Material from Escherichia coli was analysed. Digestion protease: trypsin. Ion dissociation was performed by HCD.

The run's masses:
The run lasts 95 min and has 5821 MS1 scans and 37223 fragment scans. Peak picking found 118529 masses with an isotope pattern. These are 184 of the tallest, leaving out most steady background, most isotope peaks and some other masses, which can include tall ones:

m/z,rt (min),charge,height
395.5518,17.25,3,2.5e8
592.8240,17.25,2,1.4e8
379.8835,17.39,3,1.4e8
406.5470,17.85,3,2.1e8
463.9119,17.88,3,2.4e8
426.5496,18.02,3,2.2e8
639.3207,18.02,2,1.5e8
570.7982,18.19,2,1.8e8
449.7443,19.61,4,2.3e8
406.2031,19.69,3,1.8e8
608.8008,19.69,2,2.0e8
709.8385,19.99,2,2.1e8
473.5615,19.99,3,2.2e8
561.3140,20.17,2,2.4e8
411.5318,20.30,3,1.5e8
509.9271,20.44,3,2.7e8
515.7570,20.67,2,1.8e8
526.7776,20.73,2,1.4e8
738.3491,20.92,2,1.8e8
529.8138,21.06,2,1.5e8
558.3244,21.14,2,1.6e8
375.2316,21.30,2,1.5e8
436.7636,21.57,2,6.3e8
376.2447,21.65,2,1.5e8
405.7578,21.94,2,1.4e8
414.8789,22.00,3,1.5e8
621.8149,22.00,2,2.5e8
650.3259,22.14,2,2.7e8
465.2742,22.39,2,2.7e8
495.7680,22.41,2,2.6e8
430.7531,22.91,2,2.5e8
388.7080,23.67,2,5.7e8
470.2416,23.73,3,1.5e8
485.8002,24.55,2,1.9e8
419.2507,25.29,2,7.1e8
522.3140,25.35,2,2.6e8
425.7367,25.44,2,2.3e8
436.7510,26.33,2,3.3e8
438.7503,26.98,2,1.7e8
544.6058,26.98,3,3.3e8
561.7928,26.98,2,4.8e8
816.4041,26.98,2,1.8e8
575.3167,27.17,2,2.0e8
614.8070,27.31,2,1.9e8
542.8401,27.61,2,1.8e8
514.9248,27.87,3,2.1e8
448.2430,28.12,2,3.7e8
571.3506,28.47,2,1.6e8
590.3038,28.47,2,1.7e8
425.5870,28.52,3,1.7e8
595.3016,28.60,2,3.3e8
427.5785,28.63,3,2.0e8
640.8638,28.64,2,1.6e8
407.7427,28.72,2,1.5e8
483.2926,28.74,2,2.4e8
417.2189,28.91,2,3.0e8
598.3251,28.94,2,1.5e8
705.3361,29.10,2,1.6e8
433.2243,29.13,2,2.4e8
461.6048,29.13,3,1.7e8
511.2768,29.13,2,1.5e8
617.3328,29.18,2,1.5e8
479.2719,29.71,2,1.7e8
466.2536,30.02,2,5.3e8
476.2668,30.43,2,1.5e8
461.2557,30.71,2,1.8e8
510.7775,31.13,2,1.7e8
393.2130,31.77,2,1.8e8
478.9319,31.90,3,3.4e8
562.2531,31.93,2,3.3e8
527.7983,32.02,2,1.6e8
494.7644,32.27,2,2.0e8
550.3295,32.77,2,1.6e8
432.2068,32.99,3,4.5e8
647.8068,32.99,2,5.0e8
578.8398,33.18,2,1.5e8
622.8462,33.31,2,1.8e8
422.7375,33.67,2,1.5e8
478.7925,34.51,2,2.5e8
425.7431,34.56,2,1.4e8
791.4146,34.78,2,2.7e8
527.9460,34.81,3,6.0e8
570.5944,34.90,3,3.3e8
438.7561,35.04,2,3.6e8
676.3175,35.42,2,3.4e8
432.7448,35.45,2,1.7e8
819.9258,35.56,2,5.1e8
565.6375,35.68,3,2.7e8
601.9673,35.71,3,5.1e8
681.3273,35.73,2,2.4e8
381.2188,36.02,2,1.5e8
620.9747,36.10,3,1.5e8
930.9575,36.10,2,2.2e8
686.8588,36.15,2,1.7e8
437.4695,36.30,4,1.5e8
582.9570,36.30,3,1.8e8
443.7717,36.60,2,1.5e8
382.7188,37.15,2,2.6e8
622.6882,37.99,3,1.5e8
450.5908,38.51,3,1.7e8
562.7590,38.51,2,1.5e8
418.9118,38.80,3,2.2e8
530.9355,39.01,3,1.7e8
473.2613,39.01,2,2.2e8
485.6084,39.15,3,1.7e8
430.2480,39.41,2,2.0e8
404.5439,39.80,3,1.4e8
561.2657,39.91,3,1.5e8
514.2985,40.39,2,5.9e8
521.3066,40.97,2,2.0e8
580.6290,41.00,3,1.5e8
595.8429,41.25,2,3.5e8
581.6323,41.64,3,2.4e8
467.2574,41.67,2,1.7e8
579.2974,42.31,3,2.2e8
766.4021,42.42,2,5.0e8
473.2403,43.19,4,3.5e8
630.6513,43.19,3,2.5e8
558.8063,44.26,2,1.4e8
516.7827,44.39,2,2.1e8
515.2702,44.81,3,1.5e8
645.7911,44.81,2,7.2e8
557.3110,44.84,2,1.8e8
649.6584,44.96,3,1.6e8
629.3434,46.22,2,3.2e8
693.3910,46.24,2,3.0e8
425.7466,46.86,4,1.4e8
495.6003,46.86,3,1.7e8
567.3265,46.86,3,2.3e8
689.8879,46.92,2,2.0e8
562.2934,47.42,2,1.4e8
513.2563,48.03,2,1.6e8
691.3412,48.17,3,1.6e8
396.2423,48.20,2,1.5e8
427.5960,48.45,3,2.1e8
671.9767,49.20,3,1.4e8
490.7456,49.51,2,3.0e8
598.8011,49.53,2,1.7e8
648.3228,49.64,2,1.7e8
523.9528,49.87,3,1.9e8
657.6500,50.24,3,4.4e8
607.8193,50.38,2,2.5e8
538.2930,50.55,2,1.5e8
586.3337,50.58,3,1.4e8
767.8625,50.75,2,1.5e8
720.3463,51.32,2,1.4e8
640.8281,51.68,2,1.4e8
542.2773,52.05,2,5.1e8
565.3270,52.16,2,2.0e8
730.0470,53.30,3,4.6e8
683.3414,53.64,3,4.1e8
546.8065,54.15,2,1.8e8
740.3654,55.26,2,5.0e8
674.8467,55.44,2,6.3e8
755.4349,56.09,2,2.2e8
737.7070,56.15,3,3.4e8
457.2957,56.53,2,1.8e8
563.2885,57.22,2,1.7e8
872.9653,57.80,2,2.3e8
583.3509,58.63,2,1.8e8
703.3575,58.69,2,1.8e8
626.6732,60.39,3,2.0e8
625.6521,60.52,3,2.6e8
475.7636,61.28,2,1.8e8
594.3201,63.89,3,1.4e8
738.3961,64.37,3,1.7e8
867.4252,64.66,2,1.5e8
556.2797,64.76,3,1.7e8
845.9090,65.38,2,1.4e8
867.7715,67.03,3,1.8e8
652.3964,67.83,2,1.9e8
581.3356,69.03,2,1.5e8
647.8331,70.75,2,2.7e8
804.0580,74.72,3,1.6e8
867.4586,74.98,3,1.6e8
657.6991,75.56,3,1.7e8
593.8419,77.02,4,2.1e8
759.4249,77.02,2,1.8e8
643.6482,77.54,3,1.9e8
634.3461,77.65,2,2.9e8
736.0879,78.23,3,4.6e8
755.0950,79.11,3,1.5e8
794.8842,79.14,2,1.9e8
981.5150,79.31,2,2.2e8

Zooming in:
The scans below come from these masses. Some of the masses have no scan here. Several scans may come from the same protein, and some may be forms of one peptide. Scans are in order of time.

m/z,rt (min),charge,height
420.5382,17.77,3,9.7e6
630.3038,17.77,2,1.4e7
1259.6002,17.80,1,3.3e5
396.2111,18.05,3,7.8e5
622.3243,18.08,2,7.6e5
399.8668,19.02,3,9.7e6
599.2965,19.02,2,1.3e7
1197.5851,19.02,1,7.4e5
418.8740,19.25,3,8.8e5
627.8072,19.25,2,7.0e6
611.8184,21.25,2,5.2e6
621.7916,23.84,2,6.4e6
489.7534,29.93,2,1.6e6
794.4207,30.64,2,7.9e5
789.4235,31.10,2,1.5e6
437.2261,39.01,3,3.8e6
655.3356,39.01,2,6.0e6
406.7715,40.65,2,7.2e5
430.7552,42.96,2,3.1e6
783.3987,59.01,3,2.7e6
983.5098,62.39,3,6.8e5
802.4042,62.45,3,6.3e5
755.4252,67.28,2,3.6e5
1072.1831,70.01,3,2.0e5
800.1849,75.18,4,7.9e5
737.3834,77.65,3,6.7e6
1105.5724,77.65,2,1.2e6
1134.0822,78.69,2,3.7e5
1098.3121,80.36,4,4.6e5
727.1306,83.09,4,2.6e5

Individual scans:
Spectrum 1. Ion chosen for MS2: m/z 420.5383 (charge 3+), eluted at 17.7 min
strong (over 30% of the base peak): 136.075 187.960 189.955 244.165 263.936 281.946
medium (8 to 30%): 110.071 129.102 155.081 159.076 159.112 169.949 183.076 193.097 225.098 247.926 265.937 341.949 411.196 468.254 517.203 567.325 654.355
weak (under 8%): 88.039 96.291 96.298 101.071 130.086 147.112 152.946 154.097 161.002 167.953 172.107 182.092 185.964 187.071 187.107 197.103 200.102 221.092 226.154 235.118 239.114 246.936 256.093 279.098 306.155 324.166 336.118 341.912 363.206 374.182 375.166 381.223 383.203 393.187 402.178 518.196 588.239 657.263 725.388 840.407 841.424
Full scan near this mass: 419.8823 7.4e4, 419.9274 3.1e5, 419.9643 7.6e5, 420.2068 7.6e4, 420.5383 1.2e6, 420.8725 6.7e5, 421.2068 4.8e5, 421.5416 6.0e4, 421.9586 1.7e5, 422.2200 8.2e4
Ion assignments:
147.112	y1 +K
244.165	y2 +P
381.223	y3 +H
468.254	y4 +S
567.325	y5 +V
654.355	y6 +S
725.388	y7 +A
200.102	b2 +QA
129.102	y1-H2O
130.086	y1-NH3
226.154	y2-H2O
182.092	b2-H2O
183.076	b2-NH3
239.114	b3-H2O
402.178	b4-H2O
517.203	b5-H2O
588.239	b6-H2O
101.071	a1
172.107	a2
306.155	internal-VSH-H2O
324.166	internal-VSH
336.118	internal-GYD
411.196	internal-SVSH
88.039	imm. D
110.071	imm. H
136.075	imm. Y
Match: QAGYDASVSHPK [99%]
Protein: Copper-exporting P-type ATPase (copA, Q8XD24)

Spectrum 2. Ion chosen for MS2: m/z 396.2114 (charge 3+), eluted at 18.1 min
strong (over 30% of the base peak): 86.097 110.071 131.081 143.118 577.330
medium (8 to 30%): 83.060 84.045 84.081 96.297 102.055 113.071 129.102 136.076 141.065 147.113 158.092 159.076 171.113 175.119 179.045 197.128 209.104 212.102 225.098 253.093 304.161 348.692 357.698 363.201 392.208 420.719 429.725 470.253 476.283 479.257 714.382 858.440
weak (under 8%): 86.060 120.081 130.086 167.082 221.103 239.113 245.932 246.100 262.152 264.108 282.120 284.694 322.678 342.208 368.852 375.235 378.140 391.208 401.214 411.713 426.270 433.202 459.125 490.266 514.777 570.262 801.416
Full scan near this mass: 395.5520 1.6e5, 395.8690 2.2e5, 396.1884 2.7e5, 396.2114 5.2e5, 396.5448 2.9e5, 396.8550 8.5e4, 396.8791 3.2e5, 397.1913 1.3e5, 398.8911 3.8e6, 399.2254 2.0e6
Ion assignments:
175.119	y1 +R
262.152	y2 +S
375.235	y3 +L
476.283	y4 +T
577.330	y5 +T
714.382	y6 +H
357.698	y6++
801.416	y7 +S
401.214	y7++
858.440	y8 +G
429.725	y8++
479.257	y9++ +V
514.777	y10++ +A
159.076	b2 +AS
158.092	y1-NH3
348.692	y6-H2O++
392.208	y7-H2O++
420.719	y8-H2O++
470.253	y9-H2O++
141.065	b2-H2O
212.102	b3-H2O
131.081	a2
143.118	internal-AV-CO
171.113	internal-AV
221.103	internal-HT-H2O
225.098	internal-SH
239.113	internal-HT
264.108	internal-GSH-H2O
282.120	internal-GSH
86.097	imm. L/I
110.071	imm. H
Match: ASAVGSHTTLSR [99%]
Protein: Copper-exporting P-type ATPase (copA, Q8XD24)

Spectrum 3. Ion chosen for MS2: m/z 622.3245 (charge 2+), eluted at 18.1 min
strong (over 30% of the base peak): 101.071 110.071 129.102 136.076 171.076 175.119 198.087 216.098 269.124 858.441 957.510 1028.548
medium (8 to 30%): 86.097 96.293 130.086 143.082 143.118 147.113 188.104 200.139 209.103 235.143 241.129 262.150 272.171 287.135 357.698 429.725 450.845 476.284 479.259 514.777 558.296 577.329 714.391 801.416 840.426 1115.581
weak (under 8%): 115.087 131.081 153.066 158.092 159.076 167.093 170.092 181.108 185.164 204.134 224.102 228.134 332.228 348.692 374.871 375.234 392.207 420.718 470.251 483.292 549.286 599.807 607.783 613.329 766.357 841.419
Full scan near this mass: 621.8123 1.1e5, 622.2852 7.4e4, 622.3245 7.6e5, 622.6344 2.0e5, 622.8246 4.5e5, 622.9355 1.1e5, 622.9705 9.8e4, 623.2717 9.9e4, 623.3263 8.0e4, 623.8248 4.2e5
Compared with scan 2, the neutral mass is about 57.02 Da heavier. Recurring here: scan 2's y5, y6, y6++, y7, y8, y8++, y9++ and y10++. Moved by the same mass: scan 2's b2 to 216.098.
Ion assignments:
175.119	y1 +R
262.150	y2 +S
375.234	y3 +L
476.284	y4 +T
577.329	y5 +T
714.391	y6 +H
357.698	y6++
801.416	y7 +S
858.441	y8 +G
429.725	y8++
957.510	y9 +V
479.259	y9++
1028.548	y10 +A
514.777	y10++
1115.581	y11 +S
558.296	y11++
216.098	b2 +[Carbamidomethyl]-AS
287.135	b3 +A
158.092	y1-NH3
348.692	y6-H2O++
392.207	y7-H2O++
840.426	y8-H2O
841.419	y8-NH3
420.718	y8-H2O++
470.251	y9-H2O++
549.286	y11-H2O++
198.087	b2-H2O
269.124	b3-H2O
101.071	a1
188.104	a2
131.081	internal-SA-CO
159.076	internal-SA
228.134	internal-AVG
86.097	imm. L/I
110.071	imm. H
Match: [Carbamidomethyl]-ASAVGSHTTLSR [90%]
Protein: Copper-exporting P-type ATPase (copA, Q8XD24)

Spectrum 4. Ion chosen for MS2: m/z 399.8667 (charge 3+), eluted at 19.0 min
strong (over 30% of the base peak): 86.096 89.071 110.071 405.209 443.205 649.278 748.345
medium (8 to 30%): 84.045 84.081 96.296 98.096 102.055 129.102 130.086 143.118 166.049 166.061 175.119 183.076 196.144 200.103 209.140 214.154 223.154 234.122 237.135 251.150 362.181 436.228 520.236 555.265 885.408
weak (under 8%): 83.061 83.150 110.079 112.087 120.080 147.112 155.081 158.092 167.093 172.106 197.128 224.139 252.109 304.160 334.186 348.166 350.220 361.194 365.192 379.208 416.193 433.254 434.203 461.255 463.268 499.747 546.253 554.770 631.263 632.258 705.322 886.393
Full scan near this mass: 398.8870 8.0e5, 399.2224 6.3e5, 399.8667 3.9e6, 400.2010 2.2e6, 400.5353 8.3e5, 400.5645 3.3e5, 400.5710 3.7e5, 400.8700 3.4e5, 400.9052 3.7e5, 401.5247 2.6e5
Ion assignments:
175.119	y1 +R
304.160	y2 +E
405.209	y3 +T
520.236	y4 +D
649.278	y5 +E
748.345	y6 +V
885.408	y7 +H
443.205	y7++
499.747	y8++ +I
200.103	b2 +AQ
158.092	y1-NH3
252.109	y4-NH3++
631.263	y5-H2O
434.203	y7-H2O++
554.770	y9-H2O++
555.265	y9-NH3++
183.076	b2-NH3
172.106	a2
209.140	internal-HV-CO
223.154	internal-IH-CO
237.135	internal-HV
251.150	internal-IH
350.220	internal-IHV
379.208	internal-QIH
84.045	imm. E-H2O
86.096	imm. L/I
102.055	imm. E
110.071	imm. H
112.087	imm. R-NH3
Match: AQIHVEDTER [99%]
Protein: Pyrimidine-specific ribonucleoside hydrolase RihA (rihA, Q8XBL8)

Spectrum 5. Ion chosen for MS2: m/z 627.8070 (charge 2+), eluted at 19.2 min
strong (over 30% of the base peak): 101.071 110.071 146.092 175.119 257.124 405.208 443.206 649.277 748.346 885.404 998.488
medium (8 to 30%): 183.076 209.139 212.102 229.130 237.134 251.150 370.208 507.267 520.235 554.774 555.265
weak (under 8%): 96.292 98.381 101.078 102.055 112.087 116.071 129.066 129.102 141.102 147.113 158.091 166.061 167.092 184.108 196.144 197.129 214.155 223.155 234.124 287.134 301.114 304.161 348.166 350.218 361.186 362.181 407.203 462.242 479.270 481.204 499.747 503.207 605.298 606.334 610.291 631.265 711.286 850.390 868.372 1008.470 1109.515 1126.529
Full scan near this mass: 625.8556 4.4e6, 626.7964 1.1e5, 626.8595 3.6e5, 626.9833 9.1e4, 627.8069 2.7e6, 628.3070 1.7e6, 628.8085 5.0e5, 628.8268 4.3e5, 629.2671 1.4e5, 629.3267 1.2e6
Compared with scan 4, this peptide measures about 57.02 Da heavier. Recurring here: that scan's y2, y3, y4, y5, y6, y7, y7++ and y8++. Moved by the same mass: scan 4's b2 to 257.124.
Ion assignments:
175.119	y1 +R
304.161	y2 +E
405.208	y3 +T
520.235	y4 +D
649.277	y5 +E
748.346	y6 +V
885.404	y7 +H
443.206	y7++
998.488	y8 +I
499.747	y8++
129.066	b1 +[Carbamidomethyl]-A
257.124	b2 +Q
370.208	b3 +I
507.267	b4 +H
606.334	b5 +V
158.091	y1-NH3
287.134	y2-NH3
503.207	y4-NH3
631.265	y5-H2O
868.372	y7-NH3
1109.515	y9-NH3
554.774	y9-H2O++
555.265	y9-NH3++
101.071	a1
229.130	a2
479.270	a4
209.139	internal-HV-CO
223.155	internal-IH-CO
237.134	internal-HV
251.150	internal-IH
350.218	internal-IHV
481.204	internal-HVED
102.055	imm. E
110.071	imm. H
112.087	imm. R-NH3
Match: [Carbamidomethyl]-AQIHVEDTER [90%]
Protein: Pyrimidine-specific ribonucleoside hydrolase RihA (rihA, Q8XBL8)

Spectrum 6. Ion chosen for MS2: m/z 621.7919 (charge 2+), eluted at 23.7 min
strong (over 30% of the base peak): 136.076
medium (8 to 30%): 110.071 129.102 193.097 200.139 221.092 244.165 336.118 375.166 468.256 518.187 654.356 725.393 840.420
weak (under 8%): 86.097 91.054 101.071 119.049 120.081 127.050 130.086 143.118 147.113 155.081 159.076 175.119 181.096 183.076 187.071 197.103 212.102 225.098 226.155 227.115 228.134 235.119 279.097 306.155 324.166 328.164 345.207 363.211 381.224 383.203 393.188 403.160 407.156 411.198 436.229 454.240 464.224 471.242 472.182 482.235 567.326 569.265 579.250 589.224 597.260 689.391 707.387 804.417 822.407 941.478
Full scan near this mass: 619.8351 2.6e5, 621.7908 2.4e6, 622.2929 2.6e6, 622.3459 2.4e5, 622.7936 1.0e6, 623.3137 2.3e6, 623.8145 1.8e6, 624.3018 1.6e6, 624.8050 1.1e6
Against scan 1, the neutral mass is about 17.02 Da lighter. Recurring here: scan 1's y1, y2, y3, y4, y5, y6 and y7. Shifted by that mass: scan 1's b2 to 183.076.
Ion assignments:
147.113	y1 +K
244.165	y2 +P
381.224	y3 +H
468.256	y4 +S
567.326	y5 +V
654.356	y6 +S
725.393	y7 +A
840.420	y8 +D
183.076	b2 +[Gln->pyro-Glu]-QA
403.160	b4 +GY
518.187	b5 +D
589.224	b6 +A
129.102	y1-H2O
130.086	y1-NH3
226.155	y2-H2O
363.211	y3-H2O
707.387	y7-H2O
822.407	y8-H2O
155.081	a2
212.102	a3
375.166	a4
159.076	internal-AS
187.071	internal-DA
193.097	internal-GY-CO
197.103	internal-SH-CO
221.092	internal-GY
225.098	internal-SH
235.119	internal-HP
279.097	internal-YD
306.155	internal-VSH-H2O
324.166	internal-VSH
336.118	internal-GYD
407.156	internal-AGYD
411.198	internal-SVSH
101.071	imm. Q
110.071	imm. H
136.076	imm. Y
Match: [Gln->pyro-Glu]-QAGYDASVSHPK [99%]
Protein: Copper-exporting P-type ATPase (copA, Q8XD24)

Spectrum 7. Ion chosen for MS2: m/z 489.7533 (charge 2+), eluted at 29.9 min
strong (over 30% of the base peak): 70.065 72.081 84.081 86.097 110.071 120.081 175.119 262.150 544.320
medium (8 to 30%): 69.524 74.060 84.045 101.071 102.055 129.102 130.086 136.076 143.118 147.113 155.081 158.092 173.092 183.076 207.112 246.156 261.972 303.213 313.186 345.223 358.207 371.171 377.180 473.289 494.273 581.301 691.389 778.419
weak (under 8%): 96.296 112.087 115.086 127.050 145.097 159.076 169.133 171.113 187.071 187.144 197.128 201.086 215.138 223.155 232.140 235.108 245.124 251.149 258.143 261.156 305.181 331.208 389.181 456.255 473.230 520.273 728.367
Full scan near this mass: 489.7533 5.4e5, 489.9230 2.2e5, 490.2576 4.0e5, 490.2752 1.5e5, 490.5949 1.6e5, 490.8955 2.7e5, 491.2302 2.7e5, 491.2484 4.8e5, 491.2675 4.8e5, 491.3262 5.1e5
Ion assignments:
175.119	y1 +R
345.223	y3 +GL
544.320	y5 +AQ
691.389	y6 +F
778.419	y7 +S
201.086	b2 +EA
158.092	y1-NH3
456.255	y4-NH3
183.076	b2-H2O
102.055	a1
173.092	a2
377.180	internal-ASFA
84.045	imm. E-H2O
86.097	imm. L/I
101.071	imm. Q
112.087	imm. R-NH3
120.081	imm. F
Match: EASFAQGLR [99%]
Protein: HTH-type transcriptional regulator UidR (uidR, P0ACT8)

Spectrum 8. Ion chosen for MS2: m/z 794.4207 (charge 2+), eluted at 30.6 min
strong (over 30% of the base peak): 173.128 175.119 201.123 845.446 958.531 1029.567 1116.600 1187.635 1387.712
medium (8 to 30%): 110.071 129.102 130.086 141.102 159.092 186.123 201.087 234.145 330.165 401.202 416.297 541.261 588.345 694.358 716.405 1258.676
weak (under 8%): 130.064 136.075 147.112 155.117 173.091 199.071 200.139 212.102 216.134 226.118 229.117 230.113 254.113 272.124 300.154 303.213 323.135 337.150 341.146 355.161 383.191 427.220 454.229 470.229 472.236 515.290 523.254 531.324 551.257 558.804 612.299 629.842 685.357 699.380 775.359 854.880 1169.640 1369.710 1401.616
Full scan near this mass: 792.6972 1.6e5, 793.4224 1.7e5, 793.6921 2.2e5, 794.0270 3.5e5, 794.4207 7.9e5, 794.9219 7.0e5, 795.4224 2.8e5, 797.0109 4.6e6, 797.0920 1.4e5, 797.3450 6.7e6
Ion assignments:
175.119	y1 +R
303.213	y2 +K
416.297	y3 +L
531.324	y4 +D
588.345	y5 +G
716.405	y6 +Q
845.446	y7 +E
958.531	y8 +L
1029.567	y9 +A
515.290	y9++
1116.600	y10 +S
558.804	y10++
1187.635	y11 +A
1258.676	y12 +A
629.842	y12++
1387.712	y13 +E
694.358	y13++
201.123	b2 +TV
330.165	b3 +E
401.202	b4 +A
472.236	b5 +A
699.380	y6-NH3
1369.710	y13-H2O
685.357	y13-H2O++
383.191	b4-H2O
454.229	b5-H2O
541.261	b6-H2O
612.299	b7-H2O
173.128	a2
173.091	internal-EA-CO
201.087	internal-EA
212.102	internal-AAS-H2O
229.117	internal-VE
230.113	internal-AAS
254.113	internal-EAA-H2O
272.124	internal-EAA
300.154	internal-VEA
Match: TVEAASALEQGDLKR [99%]
Protein: Galactokinase (galK, P0A6T4)

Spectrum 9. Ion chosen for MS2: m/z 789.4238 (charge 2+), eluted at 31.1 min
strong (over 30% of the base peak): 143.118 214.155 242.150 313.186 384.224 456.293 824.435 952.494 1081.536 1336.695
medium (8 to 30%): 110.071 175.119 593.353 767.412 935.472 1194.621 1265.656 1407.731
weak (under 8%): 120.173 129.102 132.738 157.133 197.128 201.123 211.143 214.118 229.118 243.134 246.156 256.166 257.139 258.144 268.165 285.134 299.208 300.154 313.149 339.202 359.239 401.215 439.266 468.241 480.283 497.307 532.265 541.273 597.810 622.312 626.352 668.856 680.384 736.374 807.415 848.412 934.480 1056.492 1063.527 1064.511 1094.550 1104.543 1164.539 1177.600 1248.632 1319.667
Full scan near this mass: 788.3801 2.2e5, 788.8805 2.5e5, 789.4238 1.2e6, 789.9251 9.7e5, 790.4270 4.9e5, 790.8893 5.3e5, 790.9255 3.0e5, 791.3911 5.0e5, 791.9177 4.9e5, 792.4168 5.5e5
Ion assignments:
175.119	y1 +R
246.156	y2 +A
359.239	y3 +L
456.293	y4 +P
593.353	y5 +H
680.384	y6 +S
767.412	y7 +S
824.435	y8 +G
952.494	y9 +Q
1081.536	y10 +E
541.273	y10++
1194.621	y11 +L
597.810	y11++
1265.656	y12 +A
1336.695	y13 +A
668.856	y13++
1407.731	y14 +A
242.150	b2 +[Carbamidomethyl]-LA
313.186	b3 +A
384.224	b4 +A
497.307	b5 +L
626.352	b6 +E
439.266	y4-NH3
807.415	y8-NH3
934.480	y9-H2O
935.472	y9-NH3
468.241	y9-NH3++
1063.527	y10-H2O
1064.511	y10-NH3
532.265	y10-H2O++
1177.600	y11-NH3
1248.632	y12-NH3
1319.667	y13-NH3
1104.543	b11-H2O
143.118	a1
214.155	a2
211.143	internal-PL
214.118	internal-AAA
243.134	internal-LE
256.166	internal-AAL
110.071	imm. H
Match: [Carbamidomethyl]-LAAALEQGSSHPLAR [85%]
Protein: Copper-exporting P-type ATPase (copA, Q8XD24)

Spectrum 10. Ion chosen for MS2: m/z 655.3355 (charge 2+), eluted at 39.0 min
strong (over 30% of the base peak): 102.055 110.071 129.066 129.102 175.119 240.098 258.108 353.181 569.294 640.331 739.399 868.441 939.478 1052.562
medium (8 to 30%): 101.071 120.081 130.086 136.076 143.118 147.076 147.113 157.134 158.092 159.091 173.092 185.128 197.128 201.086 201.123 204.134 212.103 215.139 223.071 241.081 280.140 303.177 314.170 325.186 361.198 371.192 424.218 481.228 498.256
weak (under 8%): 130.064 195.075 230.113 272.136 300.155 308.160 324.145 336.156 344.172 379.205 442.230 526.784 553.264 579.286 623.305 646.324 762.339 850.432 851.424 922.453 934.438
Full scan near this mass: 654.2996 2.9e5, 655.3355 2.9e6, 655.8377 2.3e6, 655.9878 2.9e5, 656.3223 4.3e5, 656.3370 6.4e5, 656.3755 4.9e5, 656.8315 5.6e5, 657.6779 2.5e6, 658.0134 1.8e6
Ion assignments:
175.119	y1 +R
361.198	y2 +W
498.256	y3 +H
569.294	y4 +A
640.331	y5 +A
739.399	y6 +V
868.441	y7 +E
939.478	y8 +A
1052.562	y9 +L
526.784	y9++
258.108	b2 +EQ
371.192	b3 +L
442.230	b4 +A
158.092	y1-NH3
344.172	y2-NH3
481.228	y3-NH3
623.305	y5-NH3
850.432	y7-H2O
922.453	y8-NH3
240.098	b2-H2O
241.081	b2-NH3
353.181	b3-H2O
424.218	b4-H2O
553.264	b5-H2O
102.055	a1
230.113	a2
646.324	precursor-H2O++
157.134	internal-LA-CO
173.092	internal-AE-CO
185.128	internal-LA
201.086	internal-AE
280.140	internal-AAH
300.155	internal-AEV
314.170	internal-LAE
324.145	internal-HW
379.205	internal-VAAH
101.071	imm. Q
110.071	imm. H
159.091	imm. W
Match: EQLAEVAAHWR [99%]
Protein: Low specificity L-threonine aldolase (ltaE, P58319)

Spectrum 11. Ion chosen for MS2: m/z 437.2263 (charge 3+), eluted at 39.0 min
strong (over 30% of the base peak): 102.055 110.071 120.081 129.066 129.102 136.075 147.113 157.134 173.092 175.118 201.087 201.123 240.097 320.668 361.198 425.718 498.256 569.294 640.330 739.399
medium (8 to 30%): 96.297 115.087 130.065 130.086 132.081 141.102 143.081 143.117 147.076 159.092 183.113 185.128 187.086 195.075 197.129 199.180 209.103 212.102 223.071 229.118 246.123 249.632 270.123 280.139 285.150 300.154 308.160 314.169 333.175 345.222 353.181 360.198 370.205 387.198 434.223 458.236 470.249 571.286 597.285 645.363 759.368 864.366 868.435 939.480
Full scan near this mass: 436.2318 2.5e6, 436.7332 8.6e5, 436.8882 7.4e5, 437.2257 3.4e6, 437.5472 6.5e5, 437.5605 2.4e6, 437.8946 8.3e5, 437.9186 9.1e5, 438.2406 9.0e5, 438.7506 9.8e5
Same neutral mass as scan 10, at another charge and at about the same time. Recurring here: that scan's y1, y2, y3, y4, y5, y6, y7 and y8.
Ion assignments:
175.118	y1 +R
361.198	y2 +W
498.256	y3 +H
249.632	y3++
569.294	y4 +A
285.150	y4++
640.330	y5 +A
320.668	y5++
739.399	y6 +V
370.205	y6++
868.435	y7 +E
939.480	y8 +A
425.718	y7-H2O++
240.097	b2-H2O
353.181	b3-H2O
102.055	a1
115.087	internal-AA-CO
143.081	internal-AA
157.134	internal-LA-CO
173.092	internal-AE-CO
185.128	internal-LA
201.087	internal-AE
201.123	internal-EV-CO
209.103	internal-AH
229.118	internal-EV
280.139	internal-AAH
300.154	internal-AEV
314.169	internal-LAE
110.071	imm. H
159.092	imm. W
Match: EQLAEVAAHWR [99%]
Protein: Low specificity L-threonine aldolase (ltaE, P58319)

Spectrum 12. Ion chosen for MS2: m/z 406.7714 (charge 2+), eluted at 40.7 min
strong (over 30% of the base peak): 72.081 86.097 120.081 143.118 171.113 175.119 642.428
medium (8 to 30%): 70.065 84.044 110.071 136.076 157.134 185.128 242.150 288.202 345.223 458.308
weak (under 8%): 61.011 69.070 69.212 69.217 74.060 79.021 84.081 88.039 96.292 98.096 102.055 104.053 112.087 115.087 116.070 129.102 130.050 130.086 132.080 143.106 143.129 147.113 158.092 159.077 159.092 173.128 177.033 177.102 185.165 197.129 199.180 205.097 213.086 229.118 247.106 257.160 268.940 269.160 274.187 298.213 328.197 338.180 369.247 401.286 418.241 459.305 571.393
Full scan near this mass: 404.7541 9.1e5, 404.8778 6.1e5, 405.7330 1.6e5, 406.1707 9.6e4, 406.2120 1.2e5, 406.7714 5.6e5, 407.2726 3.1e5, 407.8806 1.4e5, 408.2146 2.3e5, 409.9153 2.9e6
Ion assignments:
175.119	y1 +R
274.187	y2 +V
345.223	y3 +A
458.308	y4 +L
571.393	y5 +L
642.428	y6 +A
171.113	b2 +AV
242.150	b3 +A
158.092	y1-NH3
257.160	y2-NH3
328.197	y3-NH3
143.118	a2
157.134	internal-AL-CO
185.128	internal-AL
298.213	internal-ALL
369.247	internal-ALLA
72.081	imm. V
86.097	imm. L/I
112.087	imm. R-NH3
Match: AVALLAVR [99%]
Protein: Copper-exporting P-type ATPase (copA, Q8XD24)

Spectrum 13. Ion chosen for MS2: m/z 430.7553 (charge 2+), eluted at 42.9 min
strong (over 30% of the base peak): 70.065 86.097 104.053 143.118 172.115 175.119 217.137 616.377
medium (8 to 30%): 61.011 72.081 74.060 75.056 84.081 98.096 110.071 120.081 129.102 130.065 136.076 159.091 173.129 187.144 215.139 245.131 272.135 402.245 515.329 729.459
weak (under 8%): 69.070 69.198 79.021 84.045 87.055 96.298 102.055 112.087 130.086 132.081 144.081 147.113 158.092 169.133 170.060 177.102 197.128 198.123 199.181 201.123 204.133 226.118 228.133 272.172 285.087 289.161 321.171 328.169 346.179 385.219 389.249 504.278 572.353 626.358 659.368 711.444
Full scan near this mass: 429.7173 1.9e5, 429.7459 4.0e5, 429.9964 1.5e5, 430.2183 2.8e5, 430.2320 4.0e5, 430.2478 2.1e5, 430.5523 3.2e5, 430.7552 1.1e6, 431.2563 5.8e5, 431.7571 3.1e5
Ion assignments:
175.119	y1 +R
289.161	y2 +N
402.245	y3 +L
515.329	y4 +L
616.377	y5 +T
729.459	y6 +L
245.131	b2 +ML
346.179	b3 +T
158.092	y1-NH3
272.135	y2-NH3
385.219	y3-NH3
711.444	y6-H2O
328.169	b3-H2O
217.137	a2
187.144	internal-LT-CO
197.128	internal-LT-H2O
215.139	internal-LT
228.133	internal-LN
74.060	imm. T
86.097	imm. L/I
87.055	imm. N
104.053	imm. M
112.087	imm. R-NH3
Match: MLTLLNR [99%]
Protein: Pyrimidine-specific ribonucleoside hydrolase RihA (rihA, Q8XBL8)

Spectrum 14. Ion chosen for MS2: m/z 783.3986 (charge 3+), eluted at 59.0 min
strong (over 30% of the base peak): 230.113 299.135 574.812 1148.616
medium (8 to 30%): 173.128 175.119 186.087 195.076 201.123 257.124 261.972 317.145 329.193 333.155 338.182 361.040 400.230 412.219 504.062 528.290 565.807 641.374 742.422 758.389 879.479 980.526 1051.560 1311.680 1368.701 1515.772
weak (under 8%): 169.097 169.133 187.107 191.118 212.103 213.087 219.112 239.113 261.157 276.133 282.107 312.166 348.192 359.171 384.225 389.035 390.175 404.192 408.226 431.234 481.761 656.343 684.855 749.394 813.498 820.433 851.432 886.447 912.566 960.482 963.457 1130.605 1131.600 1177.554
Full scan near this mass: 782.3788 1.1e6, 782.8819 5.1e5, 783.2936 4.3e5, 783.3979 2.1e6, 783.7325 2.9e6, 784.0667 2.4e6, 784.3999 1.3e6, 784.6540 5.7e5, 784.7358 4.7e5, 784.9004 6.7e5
Ion assignments:
175.119	y1 +R
329.193	y3 +PG
400.230	y4 +A
528.290	y5 +Q
641.374	y6 +I
742.422	y7 +T
879.479	y8 +H
980.526	y9 +T
1051.560	y10 +A
1148.616	y11 +P
574.812	y11++
1311.680	y12 +Y
656.343	y12++
1368.701	y13 +G
684.855	y13++
1515.772	y14 +F
758.389	y14++
886.447	y17++ +ANA
230.113	b2 +TQ
317.145	b3 +S
312.166	y3-NH3
431.234	y8-H2O++
481.761	y9-H2O++
1130.605	y11-H2O
565.807	y11-H2O++
212.103	b2-H2O
213.087	b2-NH3
299.135	b3-H2O
412.219	b4-H2O
963.457	b9-NH3
169.097	internal-PA
173.128	internal-SL-CO
186.087	internal-AN
191.118	internal-FA-CO
201.123	internal-SL
219.112	internal-FA
239.113	internal-TH
257.124	internal-ANA
276.133	internal-AFG
333.155	internal-FAN
348.192	internal-SLF
390.175	internal-NAFG
404.192	internal-FANA
1131.600	y11-H2O iso1
Match: TQSLFANAFGYPATHTIQAPGR [99%]
Protein: Galactokinase (galK, P0A6T4)

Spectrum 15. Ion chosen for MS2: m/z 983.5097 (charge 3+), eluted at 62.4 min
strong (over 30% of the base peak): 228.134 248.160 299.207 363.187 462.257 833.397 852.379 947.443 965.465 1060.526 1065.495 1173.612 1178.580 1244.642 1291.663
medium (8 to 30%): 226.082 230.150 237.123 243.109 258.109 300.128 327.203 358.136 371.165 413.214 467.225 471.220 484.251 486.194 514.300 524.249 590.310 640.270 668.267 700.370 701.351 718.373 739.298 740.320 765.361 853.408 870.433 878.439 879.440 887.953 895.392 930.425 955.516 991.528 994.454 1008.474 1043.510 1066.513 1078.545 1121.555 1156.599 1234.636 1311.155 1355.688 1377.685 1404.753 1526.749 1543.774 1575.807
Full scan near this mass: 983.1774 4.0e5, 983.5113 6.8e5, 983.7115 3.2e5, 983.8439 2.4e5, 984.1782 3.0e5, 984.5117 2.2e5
Ion assignments:
248.160	y2 +TK
363.187	y3 +D
462.257	y4 +V
590.310	y5 +Q
718.373	y6 +Q
833.397	y7 +D
947.443	y8 +N
1060.526	y9 +L
1173.612	y10 +L
1244.642	y11 +A
1543.774	y14 +GNQ
1311.155	y25++
228.134	b3 +GLG
327.203	b4 +V
994.454	b11
1065.495	b12 +A
1178.580	b13 +L
1291.663	b14 +L
1404.753	b15 +L
1575.807	b17 +GN
887.953	b19++ +QA
230.150	y2-H2O
700.370	y6-H2O
701.351	y6-NH3
930.425	y8-NH3
1043.510	y9-NH3
1156.599	y10-NH3
1355.688	y12-NH3
1526.749	y14-NH3
524.249	b12-H2O++
879.440	b19-NH3++
1234.636	b25-H2O++
299.207	a4
243.109	internal-NQ
258.109	internal-GEA
300.128	internal-GNQ
358.136	internal-NDQ
371.165	internal-GNQA
413.214	internal-LGNQ
471.220	internal-LNDQ
486.194	internal-NDQQ
Match: GLGVSGEAEGHALLLGNQALLNDQQVDTK picked at isotope +1 [99%]
Protein: Copper-exporting P-type ATPase (copA, Q8XD24)

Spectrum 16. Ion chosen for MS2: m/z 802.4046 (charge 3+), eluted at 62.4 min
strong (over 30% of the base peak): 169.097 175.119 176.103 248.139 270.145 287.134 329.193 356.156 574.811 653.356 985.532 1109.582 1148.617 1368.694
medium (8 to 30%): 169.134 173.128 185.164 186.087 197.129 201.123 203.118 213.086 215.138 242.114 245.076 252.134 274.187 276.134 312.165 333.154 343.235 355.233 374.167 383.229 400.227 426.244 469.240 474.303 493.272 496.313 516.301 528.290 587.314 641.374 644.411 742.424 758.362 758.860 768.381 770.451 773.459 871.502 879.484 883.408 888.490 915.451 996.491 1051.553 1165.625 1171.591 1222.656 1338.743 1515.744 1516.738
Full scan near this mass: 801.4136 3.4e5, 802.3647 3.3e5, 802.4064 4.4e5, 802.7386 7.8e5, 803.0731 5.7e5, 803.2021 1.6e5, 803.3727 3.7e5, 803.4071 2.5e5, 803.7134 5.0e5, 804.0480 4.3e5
Relative to scan 14, this peptide measures about 57.02 Da heavier. Shared peaks include that scan's y5, y6, y7, y8, y10, y11, y11++ and y13. Shifted by that mass: that scan's b2 to 287.134, b3 to 374.167.
Ion assignments:
175.119	y1 +R
329.193	y3 +PG
400.227	y4 +A
528.290	y5 +Q
641.374	y6 +I
742.424	y7 +T
879.484	y8 +H
1051.553	y10 +AT
1148.617	y11 +P
574.811	y11++
1368.694	y13 +GY
287.134	b2 +[Carbamidomethyl]-TQ
374.167	b3 +S
312.165	y3-NH3
356.156	b3-H2O
469.240	b4-H2O
252.134	internal-PAT-H2O
270.145	internal-PAT
276.134	internal-AFG
333.154	internal-FAN
Match: [Carbamidomethyl]-TQSLFANAFGYPATHTIQAPGR [70%]
Protein: Galactokinase (galK, P0A6T4), if the peptide is right

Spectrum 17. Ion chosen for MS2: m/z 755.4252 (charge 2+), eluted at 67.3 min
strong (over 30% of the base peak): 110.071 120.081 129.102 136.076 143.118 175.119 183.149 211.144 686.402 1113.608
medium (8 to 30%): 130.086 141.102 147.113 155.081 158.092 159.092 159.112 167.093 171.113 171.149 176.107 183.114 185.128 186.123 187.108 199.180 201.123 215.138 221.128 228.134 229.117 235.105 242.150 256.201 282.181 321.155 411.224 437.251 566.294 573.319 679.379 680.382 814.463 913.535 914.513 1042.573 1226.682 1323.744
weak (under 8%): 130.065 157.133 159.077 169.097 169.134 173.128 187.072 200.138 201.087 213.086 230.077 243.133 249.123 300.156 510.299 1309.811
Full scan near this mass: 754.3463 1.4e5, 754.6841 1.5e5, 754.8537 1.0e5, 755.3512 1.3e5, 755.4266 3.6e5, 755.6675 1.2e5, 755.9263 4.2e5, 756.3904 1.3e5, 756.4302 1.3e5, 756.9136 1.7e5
Ion assignments:
175.119	y1 +R
686.402	y6
814.463	y7 +Q
913.535	y8 +V
1042.573	y9 +E
1113.608	y10 +A
1226.682	y11 +L
1323.744	y12 +P
187.108	b2 +SV
158.092	y1-NH3
169.097	b2-H2O
159.112	a2
282.181	internal-PLA
300.156	internal-AEV
411.224	internal-PLAE
Match: SVPLAEVQPGMLLR [99%]
Protein: Copper-exporting P-type ATPase (copA, Q8XD24)

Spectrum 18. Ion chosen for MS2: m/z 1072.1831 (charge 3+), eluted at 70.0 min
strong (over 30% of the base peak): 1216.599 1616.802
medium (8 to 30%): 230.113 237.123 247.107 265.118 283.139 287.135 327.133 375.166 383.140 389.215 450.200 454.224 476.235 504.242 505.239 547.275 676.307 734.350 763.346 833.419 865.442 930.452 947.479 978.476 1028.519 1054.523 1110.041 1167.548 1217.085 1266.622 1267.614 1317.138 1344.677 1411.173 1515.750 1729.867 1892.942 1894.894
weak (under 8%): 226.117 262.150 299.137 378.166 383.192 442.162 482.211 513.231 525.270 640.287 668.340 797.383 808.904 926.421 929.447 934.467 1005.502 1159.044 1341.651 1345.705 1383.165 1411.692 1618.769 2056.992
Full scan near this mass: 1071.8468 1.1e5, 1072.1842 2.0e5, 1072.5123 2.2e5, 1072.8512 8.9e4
Ion assignments:
389.215	y3 +VDR
504.242	y4 +D
734.350	y6 +MV
833.419	y7 +V
934.467	y8 +T
1005.502	y9 +A
1216.599	y11 +PN
1344.677	y12 +K
1515.750	y14 +GN
1616.802	y15 +T
808.904	y15++
1729.867	y16 +L
865.442	y16++
1892.942	y17 +Y
1028.519	y18++ +Y
1110.041	y19++ +Y
1167.548	y20++ +D
1217.085	y21++ +V
1266.622	y22++ +V
1317.138	y23++ +T
1411.173	y25++ +GM
265.118	b2 +YT
450.200	b4 +QG
1159.044	y20-NH3++
247.107	b2-H2O
375.166	b3-H2O
763.346	b7-H2O
237.123	a2
230.113	internal-TQ
283.139	internal-PNA
287.135	internal-TQG
299.137	internal-YY-CO
327.133	internal-YY
378.166	internal-VDY
442.162	internal-DYY
Match: YTQGMTVVDYYYLTGNKPNATVMVDVDR picked at isotope +1 [99%]
Protein: Pyrimidine-specific ribonucleoside hydrolase RihA (rihA, Q8XBL8)

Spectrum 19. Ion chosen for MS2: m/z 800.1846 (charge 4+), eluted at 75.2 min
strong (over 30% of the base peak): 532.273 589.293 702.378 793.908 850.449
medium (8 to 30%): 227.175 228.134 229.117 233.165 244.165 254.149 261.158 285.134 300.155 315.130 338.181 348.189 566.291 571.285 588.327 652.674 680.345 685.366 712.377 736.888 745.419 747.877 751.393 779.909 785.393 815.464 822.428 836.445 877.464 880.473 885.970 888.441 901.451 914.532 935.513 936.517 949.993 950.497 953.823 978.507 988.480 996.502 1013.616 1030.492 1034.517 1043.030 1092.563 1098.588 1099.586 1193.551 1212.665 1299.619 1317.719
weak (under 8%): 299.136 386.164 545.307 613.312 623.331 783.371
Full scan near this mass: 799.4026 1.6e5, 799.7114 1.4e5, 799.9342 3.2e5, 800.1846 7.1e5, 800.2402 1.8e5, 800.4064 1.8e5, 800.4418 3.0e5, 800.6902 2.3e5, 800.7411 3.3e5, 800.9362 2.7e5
Ion assignments:
348.189	y4
532.273	y6 +PS
589.293	y7 +G
702.378	y8 +I
815.464	y9 +I
914.532	y10 +V
285.134	b2 +HF
880.473	b8
566.291	b10++ +HN
680.345	b12++ +ID
736.888	b13++ +L
793.908	b14++ +N
850.449	b15++ +I
885.970	b16++ +A
949.993	b17++ +Q
978.507	b18++ +G
652.674	b18+++
1043.030	b19++ +E
1092.563	b20++ +V
571.285	y7-H2O
785.393	b14-NH3++
877.464	b16-NH3++
1034.517	b19-NH3++
227.175	internal-II
228.134	internal-QV
229.117	internal-ID
299.136	internal-GPSG
315.130	internal-QGE
386.164	internal-AQGE
950.497	b17++ iso1
Match: HFGPTQVLHNIDLNIAQGEVVVIIGPSGSGK picked at isotope +1 [99%]
Protein: Glutamine transport ATP-binding protein GlnQ (glnQ, P10346)

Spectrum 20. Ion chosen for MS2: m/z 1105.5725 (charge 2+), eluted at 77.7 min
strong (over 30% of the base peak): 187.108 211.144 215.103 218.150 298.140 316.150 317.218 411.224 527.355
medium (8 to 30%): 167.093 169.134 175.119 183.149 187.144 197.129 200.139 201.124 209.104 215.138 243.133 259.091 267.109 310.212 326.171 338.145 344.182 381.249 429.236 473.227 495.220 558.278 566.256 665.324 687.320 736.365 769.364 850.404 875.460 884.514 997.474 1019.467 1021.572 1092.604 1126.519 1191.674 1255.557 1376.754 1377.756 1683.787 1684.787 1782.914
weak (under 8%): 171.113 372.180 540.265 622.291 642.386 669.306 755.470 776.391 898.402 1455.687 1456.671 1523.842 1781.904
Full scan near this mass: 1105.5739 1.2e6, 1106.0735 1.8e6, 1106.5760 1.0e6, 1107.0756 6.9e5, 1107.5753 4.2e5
Ion assignments:
218.150	y2 +AK
317.218	y3 +V
527.355	y5 +PI
642.386	y6 +D
755.470	y7 +L
884.514	y8 +E
1021.572	y9 +H
1092.604	y10 +A
1191.674	y11 +V
1376.754	y13 +NA
1781.904	y16 +EEF
215.103	b2 +DV
316.150	b3 +T
429.236	b4 +I
558.278	b5 +E
687.320	b6 +E
1019.467	b9 +FNA
1455.687	b13
1683.787	b15 +LD
200.139	y2-H2O
201.124	y2-NH3
298.140	b3-H2O
411.224	b4-H2O
540.265	b5-H2O
669.306	b6-H2O
187.108	a2
171.113	internal-AV
183.149	internal-PI-CO
187.144	internal-TI-CO
197.129	internal-TI-H2O
209.104	internal-AH
211.144	internal-PI
215.138	internal-TI
243.133	internal-IE
259.091	internal-EE
267.109	internal-HE
310.212	internal-PIV
326.171	internal-LDP
338.145	internal-AHE
344.182	internal-TIE
372.180	internal-IEE
381.249	internal-PIVA
473.227	internal-TIEE
495.220	internal-HELD
1377.756	y13 iso1
1684.787	b15 iso1
1782.914	y16 iso1
Match: DVTIEEFNAVAHELDPIVAK [99%]
Protein: Galactokinase (galK, P0A6T4)

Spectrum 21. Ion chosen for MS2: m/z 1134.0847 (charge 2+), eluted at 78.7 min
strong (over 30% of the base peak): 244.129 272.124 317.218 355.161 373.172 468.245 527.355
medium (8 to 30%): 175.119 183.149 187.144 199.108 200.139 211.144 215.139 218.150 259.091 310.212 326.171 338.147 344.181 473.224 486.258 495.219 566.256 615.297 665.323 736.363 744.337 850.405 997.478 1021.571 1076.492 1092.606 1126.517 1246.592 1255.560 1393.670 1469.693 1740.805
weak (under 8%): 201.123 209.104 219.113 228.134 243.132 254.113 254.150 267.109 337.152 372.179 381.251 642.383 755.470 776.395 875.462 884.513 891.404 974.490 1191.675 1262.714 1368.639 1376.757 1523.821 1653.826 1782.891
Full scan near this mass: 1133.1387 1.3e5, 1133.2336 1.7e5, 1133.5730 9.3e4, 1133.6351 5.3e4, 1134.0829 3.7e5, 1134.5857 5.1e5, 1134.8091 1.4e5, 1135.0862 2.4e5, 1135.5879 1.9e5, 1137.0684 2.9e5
Relative to scan 20, the neutral mass is about 57.02 Da heavier. Recurring here: that scan's y5, y6, y7, y8, y9, y10, y11 and y13. Shifted by that mass: that scan's b2 to 272.124, b3 to 373.172, b4 to 486.258, b5 to 615.297, b6 to 744.337.
Ion assignments:
218.150	y2 +AK
317.218	y3 +V
527.355	y5 +PI
642.383	y6 +D
755.470	y7 +L
884.513	y8 +E
1021.571	y9 +H
1092.606	y10 +A
1191.675	y11 +V
1262.714	y12 +A
1376.757	y13 +N
1523.821	y14 +F
272.124	b2 +[Carbamidomethyl]-DV
373.172	b3 +T
486.258	b4 +I
615.297	b5 +E
744.337	b6 +E
891.404	b7 +F
1076.492	b9 +NA
1246.592	b11 +VA
1740.805	b15
200.139	y2-H2O
201.123	y2-NH3
254.113	b2-H2O
355.161	b3-H2O
468.245	b4-H2O
244.129	a2
183.149	internal-PI-CO
187.144	internal-TI-CO
209.104	internal-AH
211.144	internal-PI
215.139	internal-TI
243.132	internal-IE
259.091	internal-EE
267.109	internal-HE
310.212	internal-PIV
326.171	internal-LDP
338.147	internal-AHE
344.181	internal-TIE
372.179	internal-IEE
381.251	internal-PIVA
473.224	internal-TIEE
495.219	internal-HELD
Match: [Carbamidomethyl]-DVTIEEFNAVAHELDPIVAK [75%]
Protein: Galactokinase (galK, P0A6T4), if the peptide is right

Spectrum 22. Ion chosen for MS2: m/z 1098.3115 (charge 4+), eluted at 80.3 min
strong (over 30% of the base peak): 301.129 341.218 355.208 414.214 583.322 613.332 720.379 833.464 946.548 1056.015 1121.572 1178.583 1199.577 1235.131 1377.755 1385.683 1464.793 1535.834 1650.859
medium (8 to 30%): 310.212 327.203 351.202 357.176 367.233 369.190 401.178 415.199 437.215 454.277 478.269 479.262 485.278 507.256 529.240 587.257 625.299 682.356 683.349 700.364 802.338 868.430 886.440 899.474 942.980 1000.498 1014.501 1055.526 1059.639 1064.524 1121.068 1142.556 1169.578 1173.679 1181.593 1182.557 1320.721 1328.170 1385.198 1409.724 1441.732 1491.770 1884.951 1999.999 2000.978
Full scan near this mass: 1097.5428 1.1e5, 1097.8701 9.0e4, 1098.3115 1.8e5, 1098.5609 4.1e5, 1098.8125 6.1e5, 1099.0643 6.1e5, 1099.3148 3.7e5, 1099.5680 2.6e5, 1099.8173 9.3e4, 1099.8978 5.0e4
Ion assignments:
355.208	y3 +AHK
454.277	y4 +V
583.322	y5 +E
720.379	y6 +H
833.464	y7 +I
946.548	y8 +I
1059.639	y9 +L
1173.679	y10 +N
1320.721	y11 +F
1377.755	y12 +G
1464.793	y13 +S
1535.834	y14 +A
1650.859	y15 +D
899.474	y16++ +F
1884.951	y17 +S
942.980	y17++
1999.999	y18 +D
1000.498	y18++
1064.524	y19++ +Q
1121.068	y20++ +I
1178.583	y21++ +D
1235.131	y22++ +L
1328.170	y23++ +W
1385.198	y24++ +N
1441.732	y25++ +L
341.218	b3 +IVQ
485.278	b5 +SG
613.332	b6 +Q
700.364	b7 +S
886.440	b8 +W
1014.501	b9 +Q
1142.556	b10 +Q
1199.577	b11 +G
1409.724	b13 +PI
1055.526	y19-H2O++
1056.015	y19-NH3++
1169.578	y21-H2O++
682.356	b7-H2O
683.349	b7-NH3
868.430	b8-H2O
1181.593	b11-H2O
1182.557	b11-NH3
1491.770	b14-NH3
301.129	internal-NW
310.212	internal-PIV
327.203	internal-VLN
357.176	internal-DIQ
367.233	internal-GPIV
401.178	internal-QSGQ
414.214	internal-LNW
415.199	internal-WLD
437.215	internal-HEVA
479.262	internal-IHEV
529.240	internal-NWLD
1121.572	y20++ iso1
Match: IVQSGQSWQQGPIVLNWLDIQDSFDASGFNLIIHEVAHK [99%]
Protein: Mlc titration factor A (mtfA, Q8X8V8)

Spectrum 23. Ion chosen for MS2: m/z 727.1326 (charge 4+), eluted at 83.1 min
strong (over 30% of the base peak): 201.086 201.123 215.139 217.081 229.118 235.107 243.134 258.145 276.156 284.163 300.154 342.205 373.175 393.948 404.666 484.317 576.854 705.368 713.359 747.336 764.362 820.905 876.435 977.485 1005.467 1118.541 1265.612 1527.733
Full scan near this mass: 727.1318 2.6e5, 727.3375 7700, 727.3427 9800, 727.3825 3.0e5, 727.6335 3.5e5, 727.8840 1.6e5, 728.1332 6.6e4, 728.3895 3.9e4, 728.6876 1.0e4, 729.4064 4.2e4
Ion assignments:
276.156	y2 +EK
713.359	y5 +H[Carbamidomethyl]KD
1005.467	y7 +EY
1118.541	y8 +L
1265.612	y9 +F
764.362	y11++ +DF
820.905	y12++ +L
977.485	y15++ +AEL
258.145	y2-H2O
373.175	y3-H2O
201.086	internal-AE
201.123	internal-LD-CO
215.139	internal-TI
229.118	internal-LD
243.134	internal-EL
284.163	internal-PVS
300.154	internal-VAE
342.205	internal-LLD
Match: AIGNPVSTIVAELLDFFLEYH[Carbamidomethyl]KDEK [30%]; AIGNPVSTIVAELLDFFLEYHK[Carbamidomethyl]DEK [10%]
The peaks do not settle the modification site.
Protein: Pyrimidine-specific ribonucleoside hydrolase RihA (rihA, Q8XBL8), if the peptide is right

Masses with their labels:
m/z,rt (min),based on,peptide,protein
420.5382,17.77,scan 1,QAGYDASVSHPK,copA
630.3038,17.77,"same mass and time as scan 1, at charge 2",QAGYDASVSHPK,copA
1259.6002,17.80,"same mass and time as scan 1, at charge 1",QAGYDASVSHPK,copA
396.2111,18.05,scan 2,ASAVGSHTTLSR,copA
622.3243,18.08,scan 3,[Carbamidomethyl]-ASAVGSHTTLSR,copA
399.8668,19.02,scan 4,AQIHVEDTER,rihA
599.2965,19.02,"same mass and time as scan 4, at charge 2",AQIHVEDTER,rihA
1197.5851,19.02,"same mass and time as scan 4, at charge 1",AQIHVEDTER,rihA
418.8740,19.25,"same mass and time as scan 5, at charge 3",[Carbamidomethyl]-AQIHVEDTER,rihA
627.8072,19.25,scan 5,[Carbamidomethyl]-AQIHVEDTER,rihA
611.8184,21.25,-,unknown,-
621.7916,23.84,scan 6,[Gln->pyro-Glu]-QAGYDASVSHPK,copA
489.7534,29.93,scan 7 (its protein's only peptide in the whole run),EASFAQGLR,uidR (rests on one peptide)
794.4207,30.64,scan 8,TVEAASALEQGDLKR,galK
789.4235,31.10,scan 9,[Carbamidomethyl]-LAAALEQGSSHPLAR,copA
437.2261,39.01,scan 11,EQLAEVAAHWR,ltaE
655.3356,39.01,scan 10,EQLAEVAAHWR,ltaE
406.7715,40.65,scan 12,AVALLAVR,copA
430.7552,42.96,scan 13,MLTLLNR,rihA
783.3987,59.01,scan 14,TQSLFANAFGYPATHTIQAPGR,galK
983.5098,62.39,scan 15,GLGVSGEAEGHALLLGNQALLNDQQVDTK picked at isotope +1,copA
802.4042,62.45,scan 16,[Carbamidomethyl]-TQSLFANAFGYPATHTIQAPGR (uncertain),"galK, if the peptide is right"
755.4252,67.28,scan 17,SVPLAEVQPGMLLR,copA
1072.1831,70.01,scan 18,YTQGMTVVDYYYLTGNKPNATVMVDVDR picked at isotope +1,rihA
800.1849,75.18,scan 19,HFGPTQVLHNIDLNIAQGEVVVIIGPSGSGK picked at isotope +1,glnQ
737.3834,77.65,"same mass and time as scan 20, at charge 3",DVTIEEFNAVAHELDPIVAK,galK
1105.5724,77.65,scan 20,DVTIEEFNAVAHELDPIVAK,galK
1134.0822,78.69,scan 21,[Carbamidomethyl]-DVTIEEFNAVAHELDPIVAK (uncertain),"galK, if the peptide is right"
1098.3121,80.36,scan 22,IVQSGQSWQQGPIVLNWLDIQDSFDASGFNLIIHEVAHK,mtfA
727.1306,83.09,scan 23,AIGNPVSTIVAELLDFFLEYH[Carbamidomethyl]KDEK (only a guess),"rihA, if the peptide is right"

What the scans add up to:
- Scans 1, 2, 3, 6, 9, 12, 15 and 17: 6 peptides of Copper-exporting P-type ATPase (copA, Q8XD24). These scans cover residues 58-69, 335-348, 403-414, 552-566, 588-616 and 641-648 of its 834 residues.
- Scans 4, 5, 13 and 18: 3 peptides of Pyrimidine-specific ribonucleoside hydrolase RihA (rihA, Q8XBL8). These scans cover residues 52-58, 195-204 and 269-296 of its 311 residues. Scan 23 may belong here too.
- Scans 8, 14 and 20: 3 peptides of Galactokinase (galK, P0A6T4). These scans cover residues 7-28, 244-263 and 275-289 of its 382 residues. Scans 16 and 21 may belong here too.